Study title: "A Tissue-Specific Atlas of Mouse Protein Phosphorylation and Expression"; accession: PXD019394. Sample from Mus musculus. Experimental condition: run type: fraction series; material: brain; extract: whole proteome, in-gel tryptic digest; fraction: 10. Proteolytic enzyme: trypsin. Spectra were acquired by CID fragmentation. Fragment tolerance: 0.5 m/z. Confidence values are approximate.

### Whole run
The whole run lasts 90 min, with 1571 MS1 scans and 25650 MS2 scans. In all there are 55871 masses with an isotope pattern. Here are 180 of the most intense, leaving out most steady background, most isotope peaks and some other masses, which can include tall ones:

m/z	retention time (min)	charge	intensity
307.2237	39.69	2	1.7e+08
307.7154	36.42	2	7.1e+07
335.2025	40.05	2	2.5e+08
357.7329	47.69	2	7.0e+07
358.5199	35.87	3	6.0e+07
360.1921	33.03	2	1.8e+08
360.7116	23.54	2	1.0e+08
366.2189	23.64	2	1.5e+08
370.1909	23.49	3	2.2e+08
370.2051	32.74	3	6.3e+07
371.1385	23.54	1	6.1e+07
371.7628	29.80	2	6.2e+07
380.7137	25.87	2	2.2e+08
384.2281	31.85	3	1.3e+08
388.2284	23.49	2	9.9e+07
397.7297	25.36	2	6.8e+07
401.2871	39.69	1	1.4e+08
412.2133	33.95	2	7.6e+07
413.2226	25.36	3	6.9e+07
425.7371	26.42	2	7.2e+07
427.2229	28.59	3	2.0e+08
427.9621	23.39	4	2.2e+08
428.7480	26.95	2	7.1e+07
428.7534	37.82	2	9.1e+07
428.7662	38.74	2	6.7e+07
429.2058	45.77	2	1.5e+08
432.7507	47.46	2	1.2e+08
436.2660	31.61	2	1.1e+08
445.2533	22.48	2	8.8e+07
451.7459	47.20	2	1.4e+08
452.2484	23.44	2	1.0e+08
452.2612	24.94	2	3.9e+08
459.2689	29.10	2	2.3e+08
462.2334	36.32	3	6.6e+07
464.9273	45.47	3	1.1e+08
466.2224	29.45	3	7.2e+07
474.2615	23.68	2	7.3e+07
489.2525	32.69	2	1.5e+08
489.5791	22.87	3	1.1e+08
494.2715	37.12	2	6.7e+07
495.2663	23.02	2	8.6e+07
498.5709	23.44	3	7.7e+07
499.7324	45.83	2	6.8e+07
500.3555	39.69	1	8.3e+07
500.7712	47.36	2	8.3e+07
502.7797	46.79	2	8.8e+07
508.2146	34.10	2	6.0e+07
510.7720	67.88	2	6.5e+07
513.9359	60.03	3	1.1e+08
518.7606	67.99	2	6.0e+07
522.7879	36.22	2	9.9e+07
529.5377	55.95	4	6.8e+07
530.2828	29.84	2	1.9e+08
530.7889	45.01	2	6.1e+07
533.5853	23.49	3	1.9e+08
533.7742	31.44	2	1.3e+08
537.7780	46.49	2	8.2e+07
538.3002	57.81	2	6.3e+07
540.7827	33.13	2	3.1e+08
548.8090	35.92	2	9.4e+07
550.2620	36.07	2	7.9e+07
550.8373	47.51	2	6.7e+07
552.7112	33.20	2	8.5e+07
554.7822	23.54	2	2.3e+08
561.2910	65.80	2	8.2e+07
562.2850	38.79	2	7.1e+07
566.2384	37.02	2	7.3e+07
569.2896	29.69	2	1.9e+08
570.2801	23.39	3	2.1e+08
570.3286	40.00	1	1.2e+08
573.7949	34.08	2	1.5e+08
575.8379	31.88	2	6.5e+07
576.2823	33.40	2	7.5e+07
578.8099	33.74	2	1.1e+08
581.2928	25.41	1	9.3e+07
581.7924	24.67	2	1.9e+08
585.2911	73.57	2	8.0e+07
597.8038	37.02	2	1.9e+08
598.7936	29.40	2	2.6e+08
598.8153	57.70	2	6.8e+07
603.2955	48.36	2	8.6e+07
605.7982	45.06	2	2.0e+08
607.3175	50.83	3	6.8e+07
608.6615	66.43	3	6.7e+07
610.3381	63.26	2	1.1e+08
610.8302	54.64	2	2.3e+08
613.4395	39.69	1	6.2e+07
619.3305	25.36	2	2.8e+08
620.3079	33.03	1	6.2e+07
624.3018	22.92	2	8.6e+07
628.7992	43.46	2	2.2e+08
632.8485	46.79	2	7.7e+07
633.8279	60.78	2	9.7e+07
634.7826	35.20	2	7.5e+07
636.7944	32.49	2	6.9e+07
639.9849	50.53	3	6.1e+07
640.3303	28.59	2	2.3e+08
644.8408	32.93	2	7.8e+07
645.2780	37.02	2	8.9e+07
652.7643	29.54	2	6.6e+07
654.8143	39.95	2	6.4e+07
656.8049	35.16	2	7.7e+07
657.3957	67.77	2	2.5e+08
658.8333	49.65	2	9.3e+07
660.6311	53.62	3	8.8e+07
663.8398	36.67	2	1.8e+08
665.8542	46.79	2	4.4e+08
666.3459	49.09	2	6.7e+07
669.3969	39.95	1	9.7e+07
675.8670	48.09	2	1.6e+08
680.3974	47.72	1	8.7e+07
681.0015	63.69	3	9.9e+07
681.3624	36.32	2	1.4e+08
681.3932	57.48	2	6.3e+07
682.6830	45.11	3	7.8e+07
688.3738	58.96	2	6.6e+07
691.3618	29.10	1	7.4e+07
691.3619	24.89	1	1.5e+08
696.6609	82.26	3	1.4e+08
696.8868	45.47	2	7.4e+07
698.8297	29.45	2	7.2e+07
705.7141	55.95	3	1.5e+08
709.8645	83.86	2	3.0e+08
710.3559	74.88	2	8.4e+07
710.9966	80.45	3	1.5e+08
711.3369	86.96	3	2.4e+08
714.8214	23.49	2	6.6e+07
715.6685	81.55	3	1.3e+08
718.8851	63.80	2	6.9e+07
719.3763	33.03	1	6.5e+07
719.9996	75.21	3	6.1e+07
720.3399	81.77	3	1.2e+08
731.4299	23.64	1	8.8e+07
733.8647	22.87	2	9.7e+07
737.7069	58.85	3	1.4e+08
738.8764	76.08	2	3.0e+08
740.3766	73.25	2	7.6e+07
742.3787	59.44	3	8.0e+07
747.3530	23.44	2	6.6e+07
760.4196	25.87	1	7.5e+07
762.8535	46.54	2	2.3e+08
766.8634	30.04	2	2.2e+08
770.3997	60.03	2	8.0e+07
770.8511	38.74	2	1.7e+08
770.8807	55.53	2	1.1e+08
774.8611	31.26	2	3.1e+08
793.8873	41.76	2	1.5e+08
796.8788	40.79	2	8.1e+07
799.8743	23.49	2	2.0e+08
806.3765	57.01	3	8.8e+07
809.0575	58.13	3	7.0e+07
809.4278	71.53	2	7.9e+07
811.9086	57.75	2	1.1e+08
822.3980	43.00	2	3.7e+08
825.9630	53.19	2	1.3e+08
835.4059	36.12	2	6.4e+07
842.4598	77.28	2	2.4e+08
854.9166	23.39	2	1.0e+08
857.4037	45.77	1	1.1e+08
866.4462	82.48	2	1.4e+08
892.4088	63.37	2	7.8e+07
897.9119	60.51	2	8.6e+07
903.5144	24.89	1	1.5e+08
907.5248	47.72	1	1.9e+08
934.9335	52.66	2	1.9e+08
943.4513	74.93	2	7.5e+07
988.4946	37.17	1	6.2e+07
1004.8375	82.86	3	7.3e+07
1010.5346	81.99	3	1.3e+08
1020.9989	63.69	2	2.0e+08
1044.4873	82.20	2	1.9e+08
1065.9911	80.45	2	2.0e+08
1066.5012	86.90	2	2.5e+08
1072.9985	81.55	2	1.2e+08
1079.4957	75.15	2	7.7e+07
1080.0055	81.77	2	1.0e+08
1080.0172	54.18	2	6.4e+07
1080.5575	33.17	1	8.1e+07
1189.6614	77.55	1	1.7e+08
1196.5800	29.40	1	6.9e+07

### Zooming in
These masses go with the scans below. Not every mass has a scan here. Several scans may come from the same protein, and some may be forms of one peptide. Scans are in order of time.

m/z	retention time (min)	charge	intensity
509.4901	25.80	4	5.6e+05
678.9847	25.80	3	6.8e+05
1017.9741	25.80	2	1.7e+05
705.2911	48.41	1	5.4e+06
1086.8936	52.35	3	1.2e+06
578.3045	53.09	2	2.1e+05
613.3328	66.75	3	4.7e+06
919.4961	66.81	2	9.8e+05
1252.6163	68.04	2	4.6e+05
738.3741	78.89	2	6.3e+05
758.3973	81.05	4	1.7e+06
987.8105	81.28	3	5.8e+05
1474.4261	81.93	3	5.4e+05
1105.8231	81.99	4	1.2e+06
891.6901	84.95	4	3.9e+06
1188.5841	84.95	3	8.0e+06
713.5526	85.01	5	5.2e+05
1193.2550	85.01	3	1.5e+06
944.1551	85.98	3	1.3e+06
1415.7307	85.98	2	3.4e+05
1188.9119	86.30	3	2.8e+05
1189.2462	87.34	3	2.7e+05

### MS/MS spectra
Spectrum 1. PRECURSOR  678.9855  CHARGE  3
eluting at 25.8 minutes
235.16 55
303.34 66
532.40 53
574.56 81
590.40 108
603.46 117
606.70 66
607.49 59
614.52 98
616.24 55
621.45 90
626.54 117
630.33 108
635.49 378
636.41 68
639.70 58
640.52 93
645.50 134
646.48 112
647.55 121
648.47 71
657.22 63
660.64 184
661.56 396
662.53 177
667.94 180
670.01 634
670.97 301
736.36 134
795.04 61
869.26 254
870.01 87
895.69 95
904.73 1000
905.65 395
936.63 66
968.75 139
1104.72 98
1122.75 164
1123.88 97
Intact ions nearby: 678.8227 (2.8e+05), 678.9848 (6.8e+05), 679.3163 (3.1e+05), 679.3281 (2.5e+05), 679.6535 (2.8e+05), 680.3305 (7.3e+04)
Ranked matches: {"VQAMQISEKEDDDNEKR": "99%"}
Annotated peaks: 303.34: y2, 603.46: y15^3, 621.45: b11-H2O^2, 630.33: b11^2 or y10-H2O^2, 639.70: y10^2, 661.56: y5, 662.53: y5 13C, 736.36: b13-H2O^2, 869.26: y14^2, 904.73: y15^2, 968.75: y16^2

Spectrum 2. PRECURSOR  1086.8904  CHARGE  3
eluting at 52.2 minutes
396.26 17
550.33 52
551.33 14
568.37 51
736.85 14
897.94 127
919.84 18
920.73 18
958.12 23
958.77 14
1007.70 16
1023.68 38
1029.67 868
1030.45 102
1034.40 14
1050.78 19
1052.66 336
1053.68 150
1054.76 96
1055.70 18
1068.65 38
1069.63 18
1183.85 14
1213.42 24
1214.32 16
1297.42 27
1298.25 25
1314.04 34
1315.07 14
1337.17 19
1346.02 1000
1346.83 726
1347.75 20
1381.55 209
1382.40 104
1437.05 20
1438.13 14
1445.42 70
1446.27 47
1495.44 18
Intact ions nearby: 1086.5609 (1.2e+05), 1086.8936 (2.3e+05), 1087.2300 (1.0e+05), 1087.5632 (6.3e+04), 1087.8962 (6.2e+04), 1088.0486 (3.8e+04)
Ranked matches: unknown

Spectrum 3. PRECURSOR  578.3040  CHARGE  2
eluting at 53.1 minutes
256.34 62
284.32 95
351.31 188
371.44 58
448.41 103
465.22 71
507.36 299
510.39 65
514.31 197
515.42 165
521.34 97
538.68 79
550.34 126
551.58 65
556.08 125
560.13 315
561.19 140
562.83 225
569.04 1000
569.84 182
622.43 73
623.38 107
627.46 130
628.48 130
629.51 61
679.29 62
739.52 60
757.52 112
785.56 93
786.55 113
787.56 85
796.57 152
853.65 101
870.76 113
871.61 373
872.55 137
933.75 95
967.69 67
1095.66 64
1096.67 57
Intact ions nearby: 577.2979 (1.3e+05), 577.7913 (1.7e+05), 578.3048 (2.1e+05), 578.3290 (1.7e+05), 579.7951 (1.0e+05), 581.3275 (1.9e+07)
Ranked matches: {"FLVEC[Carbamidomethyl]FRGK": "65%"}
Annotated peaks: 448.41: y7^2, 507.36: y4, 569.04: precursor-H2O^2, 796.57: y6 or b6

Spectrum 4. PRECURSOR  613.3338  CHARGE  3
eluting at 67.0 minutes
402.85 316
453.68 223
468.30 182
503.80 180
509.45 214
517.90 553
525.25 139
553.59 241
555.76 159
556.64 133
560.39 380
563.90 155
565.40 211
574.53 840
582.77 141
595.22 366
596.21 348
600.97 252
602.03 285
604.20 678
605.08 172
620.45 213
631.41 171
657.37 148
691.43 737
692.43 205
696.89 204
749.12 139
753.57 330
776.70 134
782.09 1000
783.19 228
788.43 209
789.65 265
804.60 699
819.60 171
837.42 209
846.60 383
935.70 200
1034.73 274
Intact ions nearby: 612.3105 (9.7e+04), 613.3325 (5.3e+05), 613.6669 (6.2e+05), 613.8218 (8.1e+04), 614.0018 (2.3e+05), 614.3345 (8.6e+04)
Ranked matches: {"VSHALAEGLGVIAC[Propionamide]IGEK": "90%"}
Annotated peaks: 402.85: y7^2, 468.30: b10^2, 517.90: b11^2, 574.53: b12^2, 600.97: b13-H2O^2, 620.45: y5, 691.43: y6, 692.43: y6 13C, 696.89: b14^2, 753.57: b15^2, 782.09: b16^2, 804.60: y7, 846.60: b17^2, 935.70: b10, 1034.73: b11

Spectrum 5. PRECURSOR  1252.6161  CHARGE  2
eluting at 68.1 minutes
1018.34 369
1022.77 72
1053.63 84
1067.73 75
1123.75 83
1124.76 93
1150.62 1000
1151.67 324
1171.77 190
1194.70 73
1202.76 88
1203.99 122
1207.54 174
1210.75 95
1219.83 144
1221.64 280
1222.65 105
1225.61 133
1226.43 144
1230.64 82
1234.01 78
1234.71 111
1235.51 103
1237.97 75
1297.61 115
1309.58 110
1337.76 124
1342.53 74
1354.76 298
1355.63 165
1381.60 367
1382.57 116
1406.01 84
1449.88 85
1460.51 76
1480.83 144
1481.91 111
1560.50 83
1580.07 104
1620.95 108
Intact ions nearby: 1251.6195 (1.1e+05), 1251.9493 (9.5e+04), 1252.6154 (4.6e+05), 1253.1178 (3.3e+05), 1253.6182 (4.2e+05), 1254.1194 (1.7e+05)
Ranked matches: {"NAANVPAGTEVVC[Carbamidomethyl]APPTAYIDFAR": "90%"}
Annotated peaks: 1018.34: y19^2, 1053.63: y9, 1067.73: y20^2, 1123.75: b12, 1124.76: y21^2, 1150.62: y10, 1151.67: y10 13C, 1221.64: y11, 1222.65: y11 13C, 1337.76: b14-NH3, 1354.76: b14, 1355.63: b14 13C, 1381.60: y12, 1382.57: y12 13C, 1480.83: y13, 1481.91: y13 13C, 1580.07: y14

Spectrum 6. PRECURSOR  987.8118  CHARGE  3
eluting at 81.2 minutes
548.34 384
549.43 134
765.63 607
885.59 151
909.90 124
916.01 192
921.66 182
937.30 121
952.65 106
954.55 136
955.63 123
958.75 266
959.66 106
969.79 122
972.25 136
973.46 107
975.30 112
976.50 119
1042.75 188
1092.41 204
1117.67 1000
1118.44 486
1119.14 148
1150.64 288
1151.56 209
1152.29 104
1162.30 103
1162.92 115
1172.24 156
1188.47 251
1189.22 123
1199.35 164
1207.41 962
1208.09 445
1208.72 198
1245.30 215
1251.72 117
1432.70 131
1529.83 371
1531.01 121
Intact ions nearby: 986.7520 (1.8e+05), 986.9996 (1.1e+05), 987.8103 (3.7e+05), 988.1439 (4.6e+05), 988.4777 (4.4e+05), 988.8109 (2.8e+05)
Ranked matches: {"C[Carbamidomethyl]LGELIC[Carbamidomethyl]TLNAANVPAGTEVVC[Carbamidomethyl]APPTAY": "60%"}
Annotated peaks: 548.34: y5, 549.43: y5 13C, 765.63: b14^2, 1042.75: b20^2, 1092.41: b21^2, 1172.24: b22^2, 1207.41: y11 or b23^2, 1432.70: y14, 1529.83: b14, 1531.01: b14 13C

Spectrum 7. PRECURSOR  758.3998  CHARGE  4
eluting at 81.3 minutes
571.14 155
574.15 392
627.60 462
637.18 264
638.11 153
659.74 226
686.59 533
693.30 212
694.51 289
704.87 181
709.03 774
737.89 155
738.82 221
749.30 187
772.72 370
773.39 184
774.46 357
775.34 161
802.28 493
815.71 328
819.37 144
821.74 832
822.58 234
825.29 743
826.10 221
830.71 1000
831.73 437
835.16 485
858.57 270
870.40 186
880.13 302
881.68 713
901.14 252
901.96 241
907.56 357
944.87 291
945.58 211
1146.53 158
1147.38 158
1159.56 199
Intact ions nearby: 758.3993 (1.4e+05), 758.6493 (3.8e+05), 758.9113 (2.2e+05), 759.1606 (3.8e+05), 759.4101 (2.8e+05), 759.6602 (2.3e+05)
Ranked matches: {"ELASQPDVDGFLVGGASLKPEFVDIIN[Deamidated]AK": "70%"}
Annotated peaks: 694.51: y12^2, 737.89: y13^2, 773.39: y7, 802.28: y15^2, 830.71: y16^2, 835.16: y24^3, 880.13: y17^2, 1146.53: y10, 1159.56: b11

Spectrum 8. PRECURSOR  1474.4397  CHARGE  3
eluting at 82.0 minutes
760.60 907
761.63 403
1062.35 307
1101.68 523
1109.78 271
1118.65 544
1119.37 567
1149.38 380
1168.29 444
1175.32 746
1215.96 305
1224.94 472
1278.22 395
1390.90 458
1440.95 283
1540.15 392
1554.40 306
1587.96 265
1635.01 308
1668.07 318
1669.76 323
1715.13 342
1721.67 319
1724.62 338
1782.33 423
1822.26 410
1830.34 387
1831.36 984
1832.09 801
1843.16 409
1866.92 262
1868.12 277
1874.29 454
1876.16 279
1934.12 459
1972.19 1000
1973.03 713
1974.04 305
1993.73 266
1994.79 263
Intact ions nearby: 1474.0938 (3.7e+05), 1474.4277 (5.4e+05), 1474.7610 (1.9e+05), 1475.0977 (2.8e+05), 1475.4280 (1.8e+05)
Ranked matches: {"ELQLANSHFIEEQQAQQQLIVEQKDEQ[Deamidated]LELVSGSIGVLK isolated at M+1": "15%", "ELQLANSHFIEEQ[Deamidated]QAQQQLIVEQKDEQLELVSGSIGVLK isolated at M+1": "10%", "ELQLANSHFIEEQQAQQ[Deamidated]QLIVEQKDEQ[Deamidated]LELVSGSIGVLK": "5%", "ELQLANSHFIEEQQAQQQ[Deamidated]LIVEQKDEQ[Deamidated]LELVSGSIGVLK": "5%"}
Annotated peaks, assuming the first: 760.60: y8, 761.63: y8 13C, 1062.35: b18^2, 1101.68: y11, 1109.78: b19-H2O^2, 1118.65: b19^2, 1175.32: b20^2, 1224.94: b21^2, 1587.96: y15, 1831.36: b31^2, 1866.92: b16, 1868.12: b16 13C, 1874.29: b32^2, 1876.16: y33^2

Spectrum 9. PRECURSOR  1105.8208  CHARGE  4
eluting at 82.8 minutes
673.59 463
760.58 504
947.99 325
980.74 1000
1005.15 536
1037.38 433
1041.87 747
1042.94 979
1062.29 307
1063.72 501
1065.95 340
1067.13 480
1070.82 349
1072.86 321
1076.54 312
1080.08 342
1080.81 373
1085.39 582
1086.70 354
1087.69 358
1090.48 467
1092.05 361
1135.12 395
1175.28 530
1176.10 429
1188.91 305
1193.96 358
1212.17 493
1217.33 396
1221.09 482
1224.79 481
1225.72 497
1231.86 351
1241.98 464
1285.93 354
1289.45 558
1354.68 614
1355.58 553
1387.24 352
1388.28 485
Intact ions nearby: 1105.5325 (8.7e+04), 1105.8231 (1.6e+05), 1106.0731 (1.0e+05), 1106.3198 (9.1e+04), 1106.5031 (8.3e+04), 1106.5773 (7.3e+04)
Ranked matches: {"ELQLANSHFIEEQQAQQQLIVEQQDEQLELVSGSIGVLK isolated at M+1": "25%", "ELQLAN[Deamidated]SHFIEEQQAQQQLIVEQQDEQLELVSGSIGVLK": "5%"}
Annotated peaks, assuming the first: 673.59: y7, 760.58: y8, 1062.29: b18^2, 1175.28: b20^2, 1224.79: b21^2

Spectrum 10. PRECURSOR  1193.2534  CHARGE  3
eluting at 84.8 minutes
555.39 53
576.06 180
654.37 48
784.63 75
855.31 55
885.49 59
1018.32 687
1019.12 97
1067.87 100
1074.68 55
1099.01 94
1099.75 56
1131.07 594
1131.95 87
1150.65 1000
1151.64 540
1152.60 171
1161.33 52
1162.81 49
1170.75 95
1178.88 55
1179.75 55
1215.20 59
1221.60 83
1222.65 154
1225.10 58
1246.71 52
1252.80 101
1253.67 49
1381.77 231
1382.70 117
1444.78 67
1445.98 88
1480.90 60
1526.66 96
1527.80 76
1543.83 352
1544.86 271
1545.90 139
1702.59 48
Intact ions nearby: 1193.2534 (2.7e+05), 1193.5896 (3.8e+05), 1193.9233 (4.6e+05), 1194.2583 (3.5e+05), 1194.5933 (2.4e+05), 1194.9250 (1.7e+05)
Ranked matches: {"C[Propionamide]LGELIC[Carbamidomethyl]TLNAANVPAGTEVVC[Carbamidomethyl]APPTAYIDFAR": "35%"}
Annotated peaks: 576.06: y10^2, 784.63: y6, 1018.32: y19^2, 1067.87: y20^2, 1074.68: b9, 1099.01: b21^2, 1150.65: y10, 1151.64: y10 13C, 1221.60: y11, 1252.80: y24^2, 1381.77: y12, 1382.70: y12 13C, 1444.78: b13, 1480.90: y13, 1526.66: b29-H2O^2 or b14-NH3, 1543.83: b14, 1544.86: b14 13C

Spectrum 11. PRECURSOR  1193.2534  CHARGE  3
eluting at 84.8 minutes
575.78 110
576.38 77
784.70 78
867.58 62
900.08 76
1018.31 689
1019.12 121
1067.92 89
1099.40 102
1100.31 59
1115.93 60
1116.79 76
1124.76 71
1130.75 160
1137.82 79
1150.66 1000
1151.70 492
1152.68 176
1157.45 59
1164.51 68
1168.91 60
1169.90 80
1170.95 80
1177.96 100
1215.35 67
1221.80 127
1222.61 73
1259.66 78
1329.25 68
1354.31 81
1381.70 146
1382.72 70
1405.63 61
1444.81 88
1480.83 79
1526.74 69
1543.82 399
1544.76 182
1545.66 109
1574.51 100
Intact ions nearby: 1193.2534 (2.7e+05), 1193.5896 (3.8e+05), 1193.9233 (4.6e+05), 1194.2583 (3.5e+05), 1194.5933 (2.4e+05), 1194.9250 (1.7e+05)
Ranked matches: {"C[Propionamide]LGELIC[Carbamidomethyl]TLNAANVPAGTEVVC[Carbamidomethyl]APPTAYIDFAR": "30%"}
Annotated peaks: 575.78: y10^2, 1018.31: y19^2, 1067.92: y20^2, 1099.40: b21^2, 1124.76: y21^2, 1150.66: y10, 1151.70: y10 13C, 1221.80: y11, 1222.61: y11 13C, 1259.66: b11, 1381.70: y12, 1382.72: y12 13C, 1444.81: b13, 1480.83: y13, 1543.82: b14, 1544.76: b14 13C

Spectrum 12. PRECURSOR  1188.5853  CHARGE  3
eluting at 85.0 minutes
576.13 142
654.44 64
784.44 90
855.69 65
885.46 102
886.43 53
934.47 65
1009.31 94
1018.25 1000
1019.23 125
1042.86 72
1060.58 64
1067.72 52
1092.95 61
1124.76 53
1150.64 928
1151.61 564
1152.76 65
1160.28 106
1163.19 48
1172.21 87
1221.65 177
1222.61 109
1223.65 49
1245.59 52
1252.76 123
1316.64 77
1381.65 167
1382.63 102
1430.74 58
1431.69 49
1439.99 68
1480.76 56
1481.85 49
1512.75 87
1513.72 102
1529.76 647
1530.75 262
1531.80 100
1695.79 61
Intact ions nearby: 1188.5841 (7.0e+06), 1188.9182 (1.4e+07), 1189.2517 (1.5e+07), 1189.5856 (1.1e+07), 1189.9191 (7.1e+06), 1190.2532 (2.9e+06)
Relative to scan 5, the neutral mass is about 1059.52 Da heavier. Recurring here: that scan's y10, y11, y12, y13, y19^2, y20^2 and y21^2.
Ranked matches: {"C[Carbamidomethyl]LGELIC[Carbamidomethyl]TLNAANVPAGTEVVC[Carbamidomethyl]APPTAYIDFAR": "90%"}
Annotated peaks: 576.13: y10^2, 784.44: y6, 1018.25: y19^2, 1060.58: b9, 1067.72: y20^2, 1124.76: y21^2, 1150.64: y10, 1151.61: y10 13C, 1160.28: y22^2, 1163.19: b22-H2O^2, 1172.21: b22^2, 1221.65: y11, 1222.61: y11 13C, 1245.59: b11, 1252.76: y24^2, 1316.64: b12, 1381.65: y12, 1382.63: y12 13C, 1430.74: b13, 1431.69: b13 13C, 1439.99: y27^2, 1480.76: y13, 1481.85: y13 13C, 1512.75: b14-NH3, 1513.72: b14-NH3 13C, 1529.76: b14, 1530.75: b14 13C, 1695.79: b32^2

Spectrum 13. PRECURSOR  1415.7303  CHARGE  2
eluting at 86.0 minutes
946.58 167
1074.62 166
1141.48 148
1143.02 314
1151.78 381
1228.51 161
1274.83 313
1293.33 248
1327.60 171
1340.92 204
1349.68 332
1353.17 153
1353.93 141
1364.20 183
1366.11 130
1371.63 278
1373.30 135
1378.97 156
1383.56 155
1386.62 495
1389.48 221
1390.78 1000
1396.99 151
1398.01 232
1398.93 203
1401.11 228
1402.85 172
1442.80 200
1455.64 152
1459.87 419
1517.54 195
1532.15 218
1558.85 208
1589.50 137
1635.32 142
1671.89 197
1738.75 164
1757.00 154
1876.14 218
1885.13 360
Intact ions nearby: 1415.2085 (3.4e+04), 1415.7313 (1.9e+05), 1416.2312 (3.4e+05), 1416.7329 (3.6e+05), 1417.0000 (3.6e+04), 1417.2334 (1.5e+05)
Ranked matches: {"ELASQPDVDGFLVGGASLKPEFVDIIN": "90%"}
Annotated peaks: 946.58: y8, 1074.62: y9, 1151.78: y22^2, 1274.83: y11, 1293.33: b25^2, 1349.68: b26^2, 1371.63: b13, 1402.85: y13, 1442.80: y14-NH3, 1459.87: y14, 1558.85: y15, 1671.89: y16, 1757.00: b18, 1876.14: y18, 1885.13: b19

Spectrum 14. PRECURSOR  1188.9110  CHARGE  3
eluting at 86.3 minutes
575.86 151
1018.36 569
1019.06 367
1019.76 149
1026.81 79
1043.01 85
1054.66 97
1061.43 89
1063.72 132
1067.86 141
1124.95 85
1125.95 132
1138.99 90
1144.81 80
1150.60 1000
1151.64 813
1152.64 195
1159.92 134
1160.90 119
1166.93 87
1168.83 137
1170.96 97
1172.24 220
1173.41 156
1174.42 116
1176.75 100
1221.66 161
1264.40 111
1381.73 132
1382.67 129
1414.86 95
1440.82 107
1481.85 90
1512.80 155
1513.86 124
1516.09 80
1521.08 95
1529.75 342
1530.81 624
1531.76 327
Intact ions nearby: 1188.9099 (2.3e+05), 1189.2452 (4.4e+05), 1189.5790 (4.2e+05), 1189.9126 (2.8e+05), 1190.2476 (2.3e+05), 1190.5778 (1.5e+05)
Ranked matches: {"C[Carbamidomethyl]LGELIC[Carbamidomethyl]TLNAAN[Deamidated]VPAGTEVVC[Carbamidomethyl]APPTAYIDFAR": "45%", "C[Carbamidomethyl]LGELIC[Carbamidomethyl]TLN[Deamidated]AANVPAGTEVVC[Carbamidomethyl]APPTAYIDFAR": "20%", "C[Carbamidomethyl]LGELIC[Carbamidomethyl]TLNAANVPAGTEVVC[Carbamidomethyl]APPTAYIDFAR isolated at M+1": "5%"}
Annotated peaks, assuming the first: 575.86: y10^2, 1018.36: y19^2, 1043.01: b20^2, 1067.86: y20^2, 1124.95: y21^2, 1150.60: y10, 1151.64: y10 13C, 1221.66: y11, 1381.73: y12, 1382.67: y12 13C, 1512.80: b14-H2O, 1513.86: b14-H2O 13C, 1530.81: b14, 1531.76: b14 13C

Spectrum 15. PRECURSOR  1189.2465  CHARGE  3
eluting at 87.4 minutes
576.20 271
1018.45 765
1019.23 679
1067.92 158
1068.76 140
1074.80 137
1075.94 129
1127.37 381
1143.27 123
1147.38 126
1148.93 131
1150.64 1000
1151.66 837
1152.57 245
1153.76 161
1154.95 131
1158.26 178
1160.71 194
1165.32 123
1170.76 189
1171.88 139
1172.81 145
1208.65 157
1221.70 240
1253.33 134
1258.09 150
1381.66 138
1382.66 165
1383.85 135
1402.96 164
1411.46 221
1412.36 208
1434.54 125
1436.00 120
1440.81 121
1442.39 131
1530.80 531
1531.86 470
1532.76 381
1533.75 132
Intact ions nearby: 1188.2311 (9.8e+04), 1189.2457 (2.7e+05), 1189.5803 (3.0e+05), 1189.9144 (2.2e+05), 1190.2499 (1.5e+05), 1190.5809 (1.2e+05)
Ranked matches: {"C[Carbamidomethyl]LGELIC[Carbamidomethyl]TLNAAN[Deamidated]VPAGTEVVC[Carbamidomethyl]APPTAYIDFAR isolated at M+1": "25%", "C[Carbamidomethyl]LGELIC[Carbamidomethyl]TLN[Deamidated]AAN[Deamidated]VPAGTEVVC[Carbamidomethyl]APPTAYIDFAR": "10%", "C[Carbamidomethyl]LGELIC[Carbamidomethyl]TLN[Deamidated]AANVPAGTEVVC[Carbamidomethyl]APPTAYIDFAR isolated at M+1": "5%"}
Annotated peaks, assuming the first: 1018.45: y19^2, 1067.92: y20^2, 1150.64: y10, 1151.66: y10 13C, 1160.71: y22^2, 1172.81: b22^2, 1221.70: y11, 1253.33: y24^2, 1381.66: y12, 1530.80: b14, 1531.86: b14 13C

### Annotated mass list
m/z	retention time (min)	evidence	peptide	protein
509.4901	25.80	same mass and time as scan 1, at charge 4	VQAMQISEKEDDDNEKR	Cdv3
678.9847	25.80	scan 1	VQAMQISEKEDDDNEKR	Cdv3
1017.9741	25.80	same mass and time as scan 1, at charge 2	VQAMQISEKEDDDNEKR	Cdv3
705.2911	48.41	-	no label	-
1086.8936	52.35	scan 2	no label	-
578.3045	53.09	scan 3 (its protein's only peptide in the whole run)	FLVEC[Carbamidomethyl]FRGK (uncertain)	Gna13, if the peptide is right (rests on one peptide)
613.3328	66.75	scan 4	VSHALAEGLGVIAC[Propionamide]IGEK	Tpi1
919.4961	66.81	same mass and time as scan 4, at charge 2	VSHALAEGLGVIAC[Propionamide]IGEK	Tpi1
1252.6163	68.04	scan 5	NAANVPAGTEVVC[Carbamidomethyl]APPTAYIDFAR	Tpi1
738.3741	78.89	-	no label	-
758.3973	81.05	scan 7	ELASQPDVDGFLVGGASLKPEFVDIIN[Deamidated]AK (uncertain)	Tpi1, if the peptide is right
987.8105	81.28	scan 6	C[Carbamidomethyl]LGELIC[Carbamidomethyl]TLNAANVPAGTEVVC[Carbamidomethyl]APPTAY (uncertain)	Tpi1, if the peptide is right
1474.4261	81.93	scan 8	ELQLANSHFIEEQQAQQQLIVEQKDEQ[Deamidated]LELVSGSIGVLK isolated at M+1 (only a guess)	a variant or close relative of Stx6, if the peptide is right
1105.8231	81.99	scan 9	ELQLANSHFIEEQQAQQQLIVEQQDEQLELVSGSIGVLK isolated at M+1 (only a guess)	Stx6, if the peptide is right
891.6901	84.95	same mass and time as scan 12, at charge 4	C[Carbamidomethyl]LGELIC[Carbamidomethyl]TLNAANVPAGTEVVC[Carbamidomethyl]APPTAYIDFAR	Tpi1
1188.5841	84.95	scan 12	C[Carbamidomethyl]LGELIC[Carbamidomethyl]TLNAANVPAGTEVVC[Carbamidomethyl]APPTAYIDFAR	Tpi1
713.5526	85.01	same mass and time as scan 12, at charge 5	C[Carbamidomethyl]LGELIC[Carbamidomethyl]TLNAANVPAGTEVVC[Carbamidomethyl]APPTAYIDFAR	Tpi1
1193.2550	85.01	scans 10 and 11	C[Propionamide]LGELIC[Carbamidomethyl]TLNAANVPAGTEVVC[Carbamidomethyl]APPTAYIDFAR (only a guess)	Tpi1, if the peptide is right
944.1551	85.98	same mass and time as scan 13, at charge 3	ELASQPDVDGFLVGGASLKPEFVDIIN	Tpi1
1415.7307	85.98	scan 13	ELASQPDVDGFLVGGASLKPEFVDIIN	Tpi1
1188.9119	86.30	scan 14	C[Carbamidomethyl]LGELIC[Carbamidomethyl]TLNAAN[Deamidated]VPAGTEVVC[Carbamidomethyl]APPTAYIDFAR (only a guess)	Tpi1, if the peptide is right
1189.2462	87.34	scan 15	C[Carbamidomethyl]LGELIC[Carbamidomethyl]TLNAAN[Deamidated]VPAGTEVVC[Carbamidomethyl]APPTAYIDFAR isolated at M+1 (only a guess)	Tpi1, if the peptide is right

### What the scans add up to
- Scans 4, 5, 12 and 13: 4 peptides of Triosephosphate isomerase (Tpi1, P17751). These scans cover residues 21-53, 114-131 and 220-246 of its 249 residues. Scans 6, 7, 10, 11, 14 and 15 may belong here too.